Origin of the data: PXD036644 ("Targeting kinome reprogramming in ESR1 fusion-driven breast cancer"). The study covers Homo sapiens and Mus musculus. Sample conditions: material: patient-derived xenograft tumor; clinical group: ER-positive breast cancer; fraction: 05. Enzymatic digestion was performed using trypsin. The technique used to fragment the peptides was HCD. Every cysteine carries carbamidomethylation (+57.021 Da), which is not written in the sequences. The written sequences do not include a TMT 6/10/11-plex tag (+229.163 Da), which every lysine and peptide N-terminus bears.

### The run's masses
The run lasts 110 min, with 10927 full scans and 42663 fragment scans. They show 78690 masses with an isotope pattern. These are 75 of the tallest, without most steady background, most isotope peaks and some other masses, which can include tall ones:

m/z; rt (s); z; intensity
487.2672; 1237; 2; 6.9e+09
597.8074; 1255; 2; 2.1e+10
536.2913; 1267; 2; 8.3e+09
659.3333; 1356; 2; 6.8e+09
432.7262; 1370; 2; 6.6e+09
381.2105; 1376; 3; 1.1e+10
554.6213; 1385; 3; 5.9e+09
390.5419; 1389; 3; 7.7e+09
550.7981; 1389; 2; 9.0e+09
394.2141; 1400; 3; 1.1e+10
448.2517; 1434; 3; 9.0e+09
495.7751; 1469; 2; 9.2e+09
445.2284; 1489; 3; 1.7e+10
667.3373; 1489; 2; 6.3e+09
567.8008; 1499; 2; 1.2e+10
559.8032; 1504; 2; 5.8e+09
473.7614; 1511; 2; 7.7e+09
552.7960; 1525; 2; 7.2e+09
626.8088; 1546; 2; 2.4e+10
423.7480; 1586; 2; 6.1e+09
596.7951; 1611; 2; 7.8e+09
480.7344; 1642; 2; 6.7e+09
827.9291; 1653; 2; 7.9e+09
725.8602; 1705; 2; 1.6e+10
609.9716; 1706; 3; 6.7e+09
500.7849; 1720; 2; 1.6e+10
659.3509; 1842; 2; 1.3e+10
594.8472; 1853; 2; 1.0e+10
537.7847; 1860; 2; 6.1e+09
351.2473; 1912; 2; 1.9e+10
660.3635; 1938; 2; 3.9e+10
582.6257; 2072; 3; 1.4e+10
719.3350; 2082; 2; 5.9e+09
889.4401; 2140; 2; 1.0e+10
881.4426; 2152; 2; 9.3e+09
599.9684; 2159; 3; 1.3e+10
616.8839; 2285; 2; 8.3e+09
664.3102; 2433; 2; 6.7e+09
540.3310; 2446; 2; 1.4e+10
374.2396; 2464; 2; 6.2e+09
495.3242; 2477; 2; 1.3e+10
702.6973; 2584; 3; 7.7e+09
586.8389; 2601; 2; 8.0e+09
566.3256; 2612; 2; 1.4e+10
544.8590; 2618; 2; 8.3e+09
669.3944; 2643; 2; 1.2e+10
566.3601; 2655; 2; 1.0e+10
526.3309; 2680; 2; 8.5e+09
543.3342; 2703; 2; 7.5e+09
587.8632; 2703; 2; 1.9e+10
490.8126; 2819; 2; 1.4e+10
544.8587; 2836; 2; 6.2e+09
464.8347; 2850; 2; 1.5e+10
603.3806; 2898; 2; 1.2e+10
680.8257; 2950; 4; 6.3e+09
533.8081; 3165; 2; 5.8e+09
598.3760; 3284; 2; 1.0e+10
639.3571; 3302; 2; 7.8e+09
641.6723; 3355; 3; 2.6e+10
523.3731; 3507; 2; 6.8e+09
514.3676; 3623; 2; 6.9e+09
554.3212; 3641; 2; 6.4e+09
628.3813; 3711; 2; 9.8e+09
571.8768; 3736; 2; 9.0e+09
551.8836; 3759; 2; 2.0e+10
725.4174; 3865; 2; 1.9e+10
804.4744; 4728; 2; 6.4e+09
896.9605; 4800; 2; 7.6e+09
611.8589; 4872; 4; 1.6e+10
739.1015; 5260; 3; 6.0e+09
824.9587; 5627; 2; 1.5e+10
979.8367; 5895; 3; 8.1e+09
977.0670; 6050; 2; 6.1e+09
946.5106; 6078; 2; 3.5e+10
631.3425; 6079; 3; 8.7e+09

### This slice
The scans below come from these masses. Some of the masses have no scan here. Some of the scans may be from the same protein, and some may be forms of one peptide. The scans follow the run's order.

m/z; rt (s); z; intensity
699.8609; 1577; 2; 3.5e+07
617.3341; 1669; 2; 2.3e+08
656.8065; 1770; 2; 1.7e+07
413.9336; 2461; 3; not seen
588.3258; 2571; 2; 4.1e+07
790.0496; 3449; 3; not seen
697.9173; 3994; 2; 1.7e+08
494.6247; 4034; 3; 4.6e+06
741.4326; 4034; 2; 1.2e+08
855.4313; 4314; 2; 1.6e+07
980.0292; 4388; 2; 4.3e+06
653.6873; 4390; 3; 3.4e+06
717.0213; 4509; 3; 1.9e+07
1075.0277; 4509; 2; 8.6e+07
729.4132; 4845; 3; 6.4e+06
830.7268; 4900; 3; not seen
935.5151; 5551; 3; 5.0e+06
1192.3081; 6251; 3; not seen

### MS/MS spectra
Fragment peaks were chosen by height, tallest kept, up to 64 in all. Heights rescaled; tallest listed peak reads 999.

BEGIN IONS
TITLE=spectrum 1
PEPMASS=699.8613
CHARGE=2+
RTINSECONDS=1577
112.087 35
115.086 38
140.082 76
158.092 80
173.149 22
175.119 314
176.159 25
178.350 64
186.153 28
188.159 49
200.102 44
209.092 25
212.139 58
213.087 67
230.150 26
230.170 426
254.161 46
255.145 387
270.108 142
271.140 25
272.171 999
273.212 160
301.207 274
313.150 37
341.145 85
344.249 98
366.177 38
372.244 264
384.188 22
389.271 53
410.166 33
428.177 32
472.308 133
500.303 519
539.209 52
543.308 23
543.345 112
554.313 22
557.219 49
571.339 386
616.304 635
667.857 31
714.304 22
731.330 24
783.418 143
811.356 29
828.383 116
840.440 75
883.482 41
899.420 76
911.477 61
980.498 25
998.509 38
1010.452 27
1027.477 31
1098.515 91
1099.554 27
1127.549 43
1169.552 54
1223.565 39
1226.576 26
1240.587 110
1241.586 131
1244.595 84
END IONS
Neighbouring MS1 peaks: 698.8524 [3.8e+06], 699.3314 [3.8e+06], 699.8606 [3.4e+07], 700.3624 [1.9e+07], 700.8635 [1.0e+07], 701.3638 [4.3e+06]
Ion assignments: 175.119 y1; 272.171 y2; 616.304 y6; 731.330 y7; 828.383 y8; 899.420 y9; 1027.477 y10; 1098.515 y11; 301.207 b1; 372.244 b2; 500.303 b3; 571.339 b4; 783.418 b6; 840.440 b7; 911.477 b8; 998.509 b9; 1127.549 b10; 158.092 y1-NH3; 254.161 y2-H2O; 255.145 y2-NH3; 384.188 y3-NH3; 714.304 y7-NH3; 811.356 y8-NH3; 1010.452 y10-NH3; 554.313 b4-NH3; 980.498 b9-H2O; 273.212 a1; 344.249 a2; 472.308 a3; 543.345 a4; 883.482 a8; 1099.554 a10; 200.102 internal AQ; 213.087 internal PD; 270.108 internal PDG; 271.140 internal AQA; 341.145 internal APDG; 428.177 internal PDGAS; 557.219 internal PDGASE; 112.087 imm(R-NH3); 230.170 intact tag
Putative IDs:
1. AAQAPDGASEPR - secure

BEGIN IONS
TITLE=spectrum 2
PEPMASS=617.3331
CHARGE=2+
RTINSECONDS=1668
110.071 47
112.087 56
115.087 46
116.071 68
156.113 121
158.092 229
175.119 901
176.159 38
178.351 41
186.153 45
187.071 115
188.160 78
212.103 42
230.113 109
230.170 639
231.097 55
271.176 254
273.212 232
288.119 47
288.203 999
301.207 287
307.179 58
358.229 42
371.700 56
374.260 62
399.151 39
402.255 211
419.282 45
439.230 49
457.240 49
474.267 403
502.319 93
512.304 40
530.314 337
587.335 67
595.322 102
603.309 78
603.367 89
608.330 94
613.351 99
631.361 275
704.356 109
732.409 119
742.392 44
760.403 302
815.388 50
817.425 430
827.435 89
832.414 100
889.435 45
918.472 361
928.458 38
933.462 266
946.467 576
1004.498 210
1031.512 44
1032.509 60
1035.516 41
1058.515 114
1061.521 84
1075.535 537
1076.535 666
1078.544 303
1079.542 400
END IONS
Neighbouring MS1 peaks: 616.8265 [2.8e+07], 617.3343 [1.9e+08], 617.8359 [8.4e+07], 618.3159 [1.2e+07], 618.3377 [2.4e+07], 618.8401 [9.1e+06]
Ion assignments: 175.119 y1; 288.203 y2; 474.267 y4; 603.309 y5; 704.356 y6; 832.414 y7; 933.462 y8; 301.207 b1; 402.255 b2; 530.314 b3; 631.361 b4; 760.403 b5; 817.425 b6; 946.467 b7; 158.092 y1-NH3; 271.176 y2-NH3; 457.240 y4-NH3; 815.388 y7-NH3; 512.304 b3-H2O; 613.351 b4-H2O; 742.392 b5-H2O; 928.458 b7-H2O; 273.212 a1; 374.260 a2; 502.319 a3; 603.367 a4; 732.409 a5; 918.472 a7; 608.330 prec-H2O(2+); 187.071 internal EG; 212.103 internal TQ-H2O; 230.113 internal TQ; 231.097 internal TE; 288.119 internal TEG; 112.087 imm(R-NH3); 230.170 intact tag
Putative IDs:
1. ATQTEGELR - secure

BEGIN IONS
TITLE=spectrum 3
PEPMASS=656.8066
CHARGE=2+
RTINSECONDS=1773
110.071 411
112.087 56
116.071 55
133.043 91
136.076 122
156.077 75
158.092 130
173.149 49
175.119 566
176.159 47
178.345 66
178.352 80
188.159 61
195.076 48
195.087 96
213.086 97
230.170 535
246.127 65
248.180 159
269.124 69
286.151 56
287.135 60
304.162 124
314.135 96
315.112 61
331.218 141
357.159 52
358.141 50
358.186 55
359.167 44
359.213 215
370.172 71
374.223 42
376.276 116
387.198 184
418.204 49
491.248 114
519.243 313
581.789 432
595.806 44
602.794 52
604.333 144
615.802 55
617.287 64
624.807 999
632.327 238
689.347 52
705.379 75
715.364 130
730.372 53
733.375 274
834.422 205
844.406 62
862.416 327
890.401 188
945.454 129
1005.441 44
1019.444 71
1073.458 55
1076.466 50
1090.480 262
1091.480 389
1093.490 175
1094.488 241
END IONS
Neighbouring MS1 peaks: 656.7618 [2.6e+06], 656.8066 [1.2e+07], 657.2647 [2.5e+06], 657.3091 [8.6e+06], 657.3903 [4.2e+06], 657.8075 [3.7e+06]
Ion assignments: 175.119 y1; 304.162 y2; 359.213 b1; 519.243 b2; 632.327 b3; 733.375 b4; 862.416 b5; 158.092 y1-NH3; 286.151 y2-H2O; 287.135 y2-NH3; 387.198 y3-CH4SO; 617.287 y5-CH4SO; 730.372 y6-CH4SO; 890.401 y7-CH4SO; 715.364 b4-H2O; 844.406 b5-H2O; 945.454 b6-CH4SO; 331.218 a1; 491.248 a2; 604.333 a3; 705.379 a4; 834.422 a5; 624.807 prec-CH4SO(2+); 112.087 imm(R-NH3); 133.043 imm(C(cam)); 230.170 intact tag
Putative IDs:
1. ECLTEM(+15.99)ER - secure

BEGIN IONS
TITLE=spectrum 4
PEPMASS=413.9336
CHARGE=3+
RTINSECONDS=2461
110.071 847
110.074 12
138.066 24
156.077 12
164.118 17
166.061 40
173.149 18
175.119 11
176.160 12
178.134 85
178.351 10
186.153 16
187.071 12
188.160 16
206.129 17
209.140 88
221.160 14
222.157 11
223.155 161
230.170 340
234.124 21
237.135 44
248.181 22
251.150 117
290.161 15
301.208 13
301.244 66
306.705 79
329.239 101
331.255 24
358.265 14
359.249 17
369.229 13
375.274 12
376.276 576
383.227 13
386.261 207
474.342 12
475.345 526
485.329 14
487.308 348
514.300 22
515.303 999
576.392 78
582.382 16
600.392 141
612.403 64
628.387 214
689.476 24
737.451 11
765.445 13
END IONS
Ion assignments: 376.276 y1; 475.345 y2; 612.403 y3; 306.705 y3(2+); 329.239 b1; 386.261 b2; 515.303 b3; 628.387 b4; 765.445 b5; 383.227 b5(2+); 359.249 y1-NH3; 301.244 a1; 358.265 a2; 487.308 a3; 600.392 a4; 737.451 a5; 187.071 internal GE; 209.140 internal HV-CO; 223.155 internal IH-CO; 237.135 internal HV; 251.150 internal IH; 110.071 imm(H); 230.170 intact tag
Putative IDs:
1. VGEIHVK - secure

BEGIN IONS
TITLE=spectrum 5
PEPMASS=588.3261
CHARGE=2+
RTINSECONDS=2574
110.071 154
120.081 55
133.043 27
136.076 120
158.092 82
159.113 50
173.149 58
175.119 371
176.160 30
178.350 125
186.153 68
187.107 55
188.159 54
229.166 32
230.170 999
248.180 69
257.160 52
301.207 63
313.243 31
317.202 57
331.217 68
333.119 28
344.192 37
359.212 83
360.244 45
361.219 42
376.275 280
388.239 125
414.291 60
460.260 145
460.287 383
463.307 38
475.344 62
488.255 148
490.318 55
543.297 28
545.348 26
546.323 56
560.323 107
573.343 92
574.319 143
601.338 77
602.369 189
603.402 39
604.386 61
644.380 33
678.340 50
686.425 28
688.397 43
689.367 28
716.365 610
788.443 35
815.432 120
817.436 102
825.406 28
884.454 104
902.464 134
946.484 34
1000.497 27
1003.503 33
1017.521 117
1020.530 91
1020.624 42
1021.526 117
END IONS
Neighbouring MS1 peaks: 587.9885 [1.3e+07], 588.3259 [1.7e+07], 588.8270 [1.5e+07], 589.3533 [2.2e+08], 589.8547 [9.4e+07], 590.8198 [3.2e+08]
Ion assignments: 175.119 y1; 361.219 y3; 460.287 y4; 688.397 y6; 817.436 y7; 359.212 b1; 488.255 b2; 601.338 b3; 716.365 b4; 815.432 b5; 902.464 b6; 158.092 y1-NH3; 257.160 y2-NH3; 344.192 y3-NH3; 884.454 b6-H2O; 331.217 a1; 460.260 a2; 573.343 a3; 230.170 intact tag
Putative IDs:
1. EELDVSVR - secure

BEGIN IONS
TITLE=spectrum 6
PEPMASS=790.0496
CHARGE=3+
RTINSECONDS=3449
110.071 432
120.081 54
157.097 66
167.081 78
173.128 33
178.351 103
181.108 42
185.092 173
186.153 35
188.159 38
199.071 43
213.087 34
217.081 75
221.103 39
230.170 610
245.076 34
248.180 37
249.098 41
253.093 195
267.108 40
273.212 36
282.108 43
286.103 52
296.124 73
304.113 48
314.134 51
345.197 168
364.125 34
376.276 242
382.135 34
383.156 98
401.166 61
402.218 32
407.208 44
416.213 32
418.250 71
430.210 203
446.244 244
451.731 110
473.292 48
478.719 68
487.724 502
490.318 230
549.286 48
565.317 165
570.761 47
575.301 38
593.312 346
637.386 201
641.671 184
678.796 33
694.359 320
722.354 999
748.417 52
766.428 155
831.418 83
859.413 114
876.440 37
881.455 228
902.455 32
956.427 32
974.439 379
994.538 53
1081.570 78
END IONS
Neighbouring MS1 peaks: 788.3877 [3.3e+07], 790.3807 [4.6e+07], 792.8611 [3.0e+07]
Ion assignments: 376.276 y1; 490.318 y2; 637.386 y3; 766.428 y4; 881.455 y5; 994.538 y6; 1081.570 y7; 345.197 b1; 446.244 b2; 593.312 b3; 722.354 b4; 859.413 b5; 430.210 b5(2+); 974.439 b6; 487.724 b6(2+); 473.292 y2-NH3; 748.417 y4-H2O; 575.301 b3-H2O; 956.427 b6-H2O; 478.719 b6-H2O(2+); 570.761 b8-H2O(2+); 678.796 b10-H2O(2+); 418.250 a2; 565.317 a3; 694.359 a4; 831.418 a5; 157.097 internal PS-CO; 167.081 internal PS-H2O; 185.092 internal PS; 199.071 internal SE-H2O; 213.087 internal DP; 217.081 internal SE; 245.076 internal DE; 249.098 internal EH-H2O; 253.093 internal HD; 267.108 internal EH; 286.103 internal SES-H2O; 296.124 internal PSE-H2O; 304.113 internal SES; 314.134 internal PSE; 364.125 internal EHD-H2O; 382.135 internal EHD; 401.166 internal PSES; 110.071 imm(H); 120.081 imm(F); 230.170 intact tag
Putative IDs:
1. DTFEHDPSESIDEFNK - secure

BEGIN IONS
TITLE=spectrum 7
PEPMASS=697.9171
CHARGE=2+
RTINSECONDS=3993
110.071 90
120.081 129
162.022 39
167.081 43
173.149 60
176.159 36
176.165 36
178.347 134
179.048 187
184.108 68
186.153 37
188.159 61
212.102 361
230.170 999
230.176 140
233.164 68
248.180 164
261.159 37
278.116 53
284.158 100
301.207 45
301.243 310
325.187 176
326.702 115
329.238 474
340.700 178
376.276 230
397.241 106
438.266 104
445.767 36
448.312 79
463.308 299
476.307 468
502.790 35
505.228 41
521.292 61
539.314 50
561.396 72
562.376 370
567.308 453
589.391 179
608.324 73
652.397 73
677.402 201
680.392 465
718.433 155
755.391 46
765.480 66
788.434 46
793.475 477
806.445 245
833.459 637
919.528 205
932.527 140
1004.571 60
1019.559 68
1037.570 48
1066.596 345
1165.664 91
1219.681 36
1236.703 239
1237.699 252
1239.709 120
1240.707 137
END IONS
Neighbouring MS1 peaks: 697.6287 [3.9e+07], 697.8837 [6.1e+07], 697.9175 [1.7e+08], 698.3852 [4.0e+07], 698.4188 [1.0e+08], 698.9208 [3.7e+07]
Ion assignments: 376.276 y1; 463.308 y2; 562.376 y3; 677.402 y4; 806.445 y5; 919.528 y6; 1066.596 y7; 329.238 b1; 476.307 b2; 589.391 b3; 718.433 b4; 833.459 b5; 932.527 b6; 1019.559 b7; 788.434 y5-H2O; 301.243 a1; 448.312 a2; 561.396 a3; 233.164 internal FI-CO; 261.159 internal FI; 505.228 internal FIED; 120.081 imm(F); 230.170 intact tag
Putative IDs:
1. VFIEDVSK - secure

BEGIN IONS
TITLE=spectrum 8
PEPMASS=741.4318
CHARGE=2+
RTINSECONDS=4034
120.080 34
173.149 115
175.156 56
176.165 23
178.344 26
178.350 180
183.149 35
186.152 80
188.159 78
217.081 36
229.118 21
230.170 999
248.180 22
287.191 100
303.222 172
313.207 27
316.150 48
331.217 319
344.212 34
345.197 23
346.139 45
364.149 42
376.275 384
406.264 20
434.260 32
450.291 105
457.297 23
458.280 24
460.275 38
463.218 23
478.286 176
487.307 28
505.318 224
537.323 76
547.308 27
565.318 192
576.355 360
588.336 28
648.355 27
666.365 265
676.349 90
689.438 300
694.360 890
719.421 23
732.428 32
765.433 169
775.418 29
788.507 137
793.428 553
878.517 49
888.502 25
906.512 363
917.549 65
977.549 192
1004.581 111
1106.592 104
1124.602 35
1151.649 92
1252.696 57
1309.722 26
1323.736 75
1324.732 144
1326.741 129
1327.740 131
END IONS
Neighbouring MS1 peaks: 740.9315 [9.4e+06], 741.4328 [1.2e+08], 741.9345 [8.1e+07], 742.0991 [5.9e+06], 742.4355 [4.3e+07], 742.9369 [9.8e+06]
Ion assignments: 376.275 y1; 505.318 y2; 576.355 y3; 689.438 y4; 788.507 y5; 917.549 y6; 1004.581 y7; 1151.649 y8; 331.217 b1; 478.286 b2; 565.318 b3; 694.360 b4; 793.428 b5; 906.512 b6; 977.549 b7; 1106.592 b8; 487.307 y2-H2O; 460.275 b2-H2O; 547.308 b3-H2O; 676.349 b4-H2O; 775.418 b5-H2O; 888.502 b6-H2O; 303.222 a1; 450.291 a2; 537.323 a3; 666.365 a4; 765.433 a5; 878.517 a6; 732.428 prec-H2O(2+); 217.081 internal SE; 229.118 internal EV; 316.150 internal SEV; 346.139 internal FSE-H2O; 364.149 internal FSE; 463.218 internal FSEV; 120.080 imm(F); 230.170 intact tag
Putative IDs:
1. TFSEVLAEK - secure

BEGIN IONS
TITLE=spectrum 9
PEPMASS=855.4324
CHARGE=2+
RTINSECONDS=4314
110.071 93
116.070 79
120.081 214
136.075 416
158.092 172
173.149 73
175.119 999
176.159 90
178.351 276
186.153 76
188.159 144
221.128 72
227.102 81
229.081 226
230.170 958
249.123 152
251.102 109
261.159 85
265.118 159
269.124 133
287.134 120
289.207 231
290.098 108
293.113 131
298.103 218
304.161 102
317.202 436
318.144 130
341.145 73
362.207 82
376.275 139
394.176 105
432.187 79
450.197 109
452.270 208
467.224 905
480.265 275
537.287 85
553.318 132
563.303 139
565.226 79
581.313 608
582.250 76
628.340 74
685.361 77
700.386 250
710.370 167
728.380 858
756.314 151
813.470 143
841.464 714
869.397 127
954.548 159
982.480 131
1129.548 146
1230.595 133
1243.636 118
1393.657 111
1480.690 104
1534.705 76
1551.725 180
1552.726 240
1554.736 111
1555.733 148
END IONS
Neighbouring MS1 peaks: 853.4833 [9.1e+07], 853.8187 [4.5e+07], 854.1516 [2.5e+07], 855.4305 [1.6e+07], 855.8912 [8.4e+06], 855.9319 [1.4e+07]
Ion assignments: 175.119 y1; 304.161 y2; 467.224 y3; 582.250 y4; 756.314 y6; 869.397 y7; 982.480 y8; 1129.548 y9; 1230.595 y10; 1393.657 y11; 317.202 b1; 480.265 b2; 581.313 b3; 728.380 b4; 841.464 b5; 954.548 b6; 1243.636 b9; 158.092 y1-NH3; 287.134 y2-NH3; 450.197 y3-NH3; 565.226 y4-NH3; 563.303 b3-H2O; 710.370 b4-H2O; 289.207 a1; 452.270 a2; 553.318 a3; 700.386 a4; 813.470 a5; 221.128 internal TF-CO; 249.123 internal TF; 261.159 internal FL; 265.118 internal YT; 290.098 internal SSD; 293.113 internal YE; 362.207 internal TFL; 120.081 imm(F); 136.075 imm(Y); 230.170 intact tag
Putative IDs:
1. SYTFLISSDYER - secure

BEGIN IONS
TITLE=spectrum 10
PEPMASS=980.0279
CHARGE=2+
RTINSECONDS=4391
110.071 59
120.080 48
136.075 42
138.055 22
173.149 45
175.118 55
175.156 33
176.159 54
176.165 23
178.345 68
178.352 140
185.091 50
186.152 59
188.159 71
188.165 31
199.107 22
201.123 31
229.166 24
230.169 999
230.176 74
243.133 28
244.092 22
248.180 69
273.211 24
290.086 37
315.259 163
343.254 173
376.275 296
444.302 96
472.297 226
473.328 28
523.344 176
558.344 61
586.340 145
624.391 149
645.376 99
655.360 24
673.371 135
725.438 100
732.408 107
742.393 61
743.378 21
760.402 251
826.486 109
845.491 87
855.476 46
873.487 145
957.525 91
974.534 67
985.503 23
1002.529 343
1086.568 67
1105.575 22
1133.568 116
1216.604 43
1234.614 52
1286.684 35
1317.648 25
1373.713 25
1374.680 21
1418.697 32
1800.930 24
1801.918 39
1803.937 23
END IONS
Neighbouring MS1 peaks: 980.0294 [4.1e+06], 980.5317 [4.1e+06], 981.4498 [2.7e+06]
Ion assignments: 376.275 y1; 523.344 y2; 624.391 y3; 725.438 y4; 826.486 y5; 957.525 y6; 1086.568 y7; 1286.684 y9; 1373.713 y10; 343.254 b1; 472.297 b2; 586.340 b3; 673.371 b4; 760.402 b5; 873.487 b6; 1002.529 b7; 1133.568 b8; 1234.614 b9; 655.360 b4-H2O; 742.393 b5-H2O; 743.378 b5-NH3; 855.476 b6-H2O; 985.503 b7-NH3; 1216.604 b9-H2O; 1317.648 b10-H2O; 1418.697 b11-H2O; 315.259 a1; 444.302 a2; 558.344 a3; 645.376 a4; 732.408 a5; 845.491 a6; 974.534 a7; 1105.575 a8; 201.123 internal SL; 243.133 internal LE; 244.092 internal EN; 120.080 imm(F); 230.169 intact tag
Putative IDs:
1. LENSSLEMTTTFK - secure

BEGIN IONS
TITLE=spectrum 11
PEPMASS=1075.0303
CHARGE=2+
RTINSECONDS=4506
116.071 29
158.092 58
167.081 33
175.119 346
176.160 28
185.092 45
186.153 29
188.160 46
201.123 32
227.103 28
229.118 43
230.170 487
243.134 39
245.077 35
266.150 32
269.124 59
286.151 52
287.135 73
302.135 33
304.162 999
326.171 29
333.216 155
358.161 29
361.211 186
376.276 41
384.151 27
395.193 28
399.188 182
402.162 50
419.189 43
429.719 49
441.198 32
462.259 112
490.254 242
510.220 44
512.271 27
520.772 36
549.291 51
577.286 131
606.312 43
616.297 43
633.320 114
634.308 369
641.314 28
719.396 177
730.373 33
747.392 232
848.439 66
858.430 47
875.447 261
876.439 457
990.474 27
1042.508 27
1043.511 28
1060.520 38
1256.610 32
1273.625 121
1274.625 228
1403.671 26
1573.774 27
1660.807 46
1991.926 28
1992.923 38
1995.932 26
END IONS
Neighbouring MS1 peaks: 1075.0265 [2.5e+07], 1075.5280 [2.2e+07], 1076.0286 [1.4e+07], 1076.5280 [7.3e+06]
Ion assignments: 175.119 y1; 304.162 y2; 419.189 y3; 633.320 y5; 875.447 y7; 990.474 y8; 1273.625 y11; 361.211 b1; 490.254 b2; 577.286 b3; 634.308 b4; 747.392 b5; 876.439 b6; 1060.520 b8; 1274.625 b10; 158.092 y1-NH3; 286.151 y2-H2O; 287.135 y2-NH3; 402.162 y3-NH3; 616.297 b4-H2O; 858.430 b6-H2O; 1042.508 b8-H2O; 1256.610 b10-H2O; 333.216 a1; 462.259 a2; 549.291 a3; 606.312 a4; 719.396 a5; 848.439 a6; 167.081 internal PS-H2O; 185.092 internal PS; 201.123 internal DL-CO; 227.103 internal EP; 229.118 internal DL; 243.134 internal IE; 245.077 internal DE; 302.135 internal SVD; 358.161 internal DLE; 399.188 internal PSVD; 512.271 internal PSVDL; 641.314 internal PSVDLE; 230.170 intact tag; 1043.511 b8-H2O M+1
Putative IDs:
1. MESGIEPSVDLETLDER - secure

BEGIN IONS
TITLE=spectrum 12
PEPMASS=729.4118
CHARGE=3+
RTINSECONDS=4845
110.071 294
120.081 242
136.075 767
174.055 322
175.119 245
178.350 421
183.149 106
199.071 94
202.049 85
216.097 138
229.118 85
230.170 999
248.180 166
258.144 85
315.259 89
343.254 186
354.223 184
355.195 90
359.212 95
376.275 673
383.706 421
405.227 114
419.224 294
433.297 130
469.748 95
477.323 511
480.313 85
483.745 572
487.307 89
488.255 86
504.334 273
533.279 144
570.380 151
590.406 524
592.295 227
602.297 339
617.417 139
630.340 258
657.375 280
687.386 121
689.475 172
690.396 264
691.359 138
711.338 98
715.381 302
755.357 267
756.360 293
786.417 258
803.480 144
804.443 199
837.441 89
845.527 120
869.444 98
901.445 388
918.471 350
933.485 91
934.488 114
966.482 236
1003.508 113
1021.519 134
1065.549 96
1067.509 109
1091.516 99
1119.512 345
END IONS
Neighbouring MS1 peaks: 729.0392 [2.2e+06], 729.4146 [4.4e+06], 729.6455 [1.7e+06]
Ion assignments: 376.275 y1; 504.334 y2; 617.417 y3; 845.527 y5; 343.254 b1; 480.313 b2; 355.195 b5(2+); 383.706 b6(2+); 837.441 b7; 419.224 b7(2+); 966.482 b8; 483.745 b8(2+); 1065.549 b9; 533.279 b9(2+); 487.307 y2-NH3; 315.259 a1; 110.071 imm(H); 136.075 imm(Y); 230.170 intact tag
Putative IDs:
1. IHGGDGAEVYIDLLQK - secure

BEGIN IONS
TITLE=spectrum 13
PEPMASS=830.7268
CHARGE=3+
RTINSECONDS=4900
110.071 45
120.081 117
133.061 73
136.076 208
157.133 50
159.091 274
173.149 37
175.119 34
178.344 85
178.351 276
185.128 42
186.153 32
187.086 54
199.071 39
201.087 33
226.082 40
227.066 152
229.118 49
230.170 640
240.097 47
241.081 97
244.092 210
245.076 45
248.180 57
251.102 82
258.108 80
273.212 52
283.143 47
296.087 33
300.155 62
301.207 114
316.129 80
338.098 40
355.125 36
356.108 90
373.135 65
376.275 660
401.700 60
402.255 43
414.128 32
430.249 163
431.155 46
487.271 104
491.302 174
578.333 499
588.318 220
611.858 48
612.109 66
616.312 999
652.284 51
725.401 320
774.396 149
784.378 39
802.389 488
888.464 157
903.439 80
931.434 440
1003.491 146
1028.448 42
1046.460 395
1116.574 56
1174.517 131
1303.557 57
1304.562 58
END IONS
Ion assignments: 376.275 y1; 491.302 y2; 578.333 y3; 725.401 y4; 888.464 y5; 1003.491 y6; 1116.574 y7; 301.207 b1; 430.249 b2; 487.271 b3; 616.312 b4; 802.389 b5; 931.434 b6; 1046.460 b7; 1174.517 b8; 1303.557 b9; 784.378 b5-H2O; 1028.448 b7-H2O; 273.212 a1; 402.255 a2; 588.318 a4; 774.396 a5; 903.439 a6; 157.133 internal AL-CO; 185.128 internal AL; 201.087 internal EA; 227.066 internal ED-H2O; 229.118 internal LD; 240.097 internal QE-H2O; 244.092 internal DQ; 245.076 internal ED; 258.108 internal QE; 300.155 internal ALD; 316.129 internal EW; 355.125 internal EDQ-H2O; 373.135 internal EDQ; 431.155 internal WED; 120.081 imm(F); 136.076 imm(Y); 159.091 imm(W); 230.170 intact tag; 1304.562 b9 M+1
Putative IDs:
1. AEGEWEDQEALDYFSDK - secure

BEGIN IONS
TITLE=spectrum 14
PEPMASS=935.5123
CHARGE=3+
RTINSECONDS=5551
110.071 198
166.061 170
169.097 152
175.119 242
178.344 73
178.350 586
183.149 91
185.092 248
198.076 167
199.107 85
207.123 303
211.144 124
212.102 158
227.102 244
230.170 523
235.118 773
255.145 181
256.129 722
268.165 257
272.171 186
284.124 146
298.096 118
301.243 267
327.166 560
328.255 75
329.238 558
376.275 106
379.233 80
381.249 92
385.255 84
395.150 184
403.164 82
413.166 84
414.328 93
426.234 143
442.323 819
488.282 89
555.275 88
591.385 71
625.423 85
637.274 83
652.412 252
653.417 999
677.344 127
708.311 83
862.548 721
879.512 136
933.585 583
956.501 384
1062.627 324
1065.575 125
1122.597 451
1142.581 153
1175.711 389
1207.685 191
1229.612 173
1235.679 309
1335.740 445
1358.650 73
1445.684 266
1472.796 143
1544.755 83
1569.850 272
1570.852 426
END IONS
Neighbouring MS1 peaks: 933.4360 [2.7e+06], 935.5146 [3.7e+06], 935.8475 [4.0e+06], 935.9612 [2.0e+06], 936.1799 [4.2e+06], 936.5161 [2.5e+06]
Ion assignments: 175.119 y1; 272.171 y2; 385.255 y3; 652.412 y6; 862.548 y8; 933.585 y9; 1062.627 y10; 1175.711 y11; 1335.740 y12; 1472.796 y13; 1569.850 y14; 329.238 b1; 442.323 b2; 653.417 b4; 879.512 b6; 1065.575 b8; 1122.597 b9; 1235.679 b10; 255.145 y2-NH3; 301.243 a1; 414.328 a2; 625.423 a4; 1207.685 a10; 169.097 internal AP; 183.149 internal LP-CO; 199.107 internal PE-CO; 207.123 internal PH-CO; 211.144 internal LP; 212.102 internal PN; 227.102 internal PE; 235.118 internal PH; 268.165 internal GLP; 284.124 internal PEG; 298.096 internal HC; 379.233 internal APLP; 381.249 internal LPAV; 395.150 internal PHC; 403.164 internal CLE; 413.166 internal PEGE; 591.385 internal PLPAVL; 637.274 internal PHCLE; 708.311 internal PHCLEA; 110.071 imm(H); 230.170 intact tag; 1570.852 y14 M+1
Putative IDs:
1. VLPNPEGEGLPHCLEAPLPAVLPR - secure

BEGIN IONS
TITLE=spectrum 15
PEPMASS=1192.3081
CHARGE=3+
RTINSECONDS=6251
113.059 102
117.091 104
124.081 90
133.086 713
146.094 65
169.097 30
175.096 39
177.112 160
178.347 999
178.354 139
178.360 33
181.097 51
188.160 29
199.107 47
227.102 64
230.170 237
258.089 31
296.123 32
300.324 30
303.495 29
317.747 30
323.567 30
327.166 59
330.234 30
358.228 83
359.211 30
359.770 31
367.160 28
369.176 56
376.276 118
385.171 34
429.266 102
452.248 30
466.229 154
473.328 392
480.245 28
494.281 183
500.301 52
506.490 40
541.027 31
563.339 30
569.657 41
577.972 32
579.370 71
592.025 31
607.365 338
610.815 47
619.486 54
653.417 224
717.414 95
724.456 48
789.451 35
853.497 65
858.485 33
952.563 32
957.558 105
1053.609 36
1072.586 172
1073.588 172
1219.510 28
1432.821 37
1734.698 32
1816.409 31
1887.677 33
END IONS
Ion assignments: none
Putative IDs: none found

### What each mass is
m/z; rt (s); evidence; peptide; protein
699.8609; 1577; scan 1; AAQAPDGASEPR; BCR
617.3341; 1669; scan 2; ATQTEGELR; BOLA3
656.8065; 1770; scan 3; ECLTEM(+15.99)ER; GID8
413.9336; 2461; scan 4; VGEIHVK; ZC3H11A (or a close relative)
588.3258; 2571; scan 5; EELDVSVR; ANAPC5
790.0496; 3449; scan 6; DTFEHDPSESIDEFNK; BCLAF1
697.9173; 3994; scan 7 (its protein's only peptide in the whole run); VFIEDVSK; Ass1 (rests on one peptide)
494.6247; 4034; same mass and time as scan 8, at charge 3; TFSEVLAEK; ZC3H11A
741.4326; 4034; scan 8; TFSEVLAEK; ZC3H11A
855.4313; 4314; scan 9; SYTFLISSDYER; BCR
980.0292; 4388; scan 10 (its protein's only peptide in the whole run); LENSSLEMTTTFK; Thyn1 (rests on one peptide)
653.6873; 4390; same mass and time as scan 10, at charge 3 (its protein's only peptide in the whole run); LENSSLEMTTTFK; Thyn1 (rests on one peptide)
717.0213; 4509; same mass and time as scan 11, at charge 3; MESGIEPSVDLETLDER; GID8
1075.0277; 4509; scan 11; MESGIEPSVDLETLDER; GID8
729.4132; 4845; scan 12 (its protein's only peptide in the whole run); IHGGDGAEVYIDLLQK; Tubgcp2 (rests on one peptide)
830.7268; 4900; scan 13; AEGEWEDQEALDYFSDK; BCLAF1
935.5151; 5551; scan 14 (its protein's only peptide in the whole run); VLPNPEGEGLPHCLEAPLPAVLPR; ALKBH1 (rests on one peptide)
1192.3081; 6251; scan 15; unassigned; -

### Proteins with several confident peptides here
- Scans 1 and 9: 2 peptides of Breakpoint cluster region protein (BCR, P11274). These scans cover residues 80-91 and 843-854 of its 1271 residues.
- Scans 3 and 11: 2 peptides of Glucose-induced degradation protein 8 homolog (GID8, Q9NWU2). These scans cover residues 51-67 and 138-145 of its 228 residues.
- Scans 4 and 8: 2 peptides of Zinc finger CCCH domain-containing protein 11A (ZC3H11A, O75152). These scans cover residues 353-359 and 405-413 of its 810 residues. 1 of the peptides could also come from a close relative.
- Scans 6 and 13: 2 peptides of Bcl-2-associated transcription factor 1 (BCLAF1, Q9NYF8). These scans cover residues 189-204 and 371-387 of its 920 residues.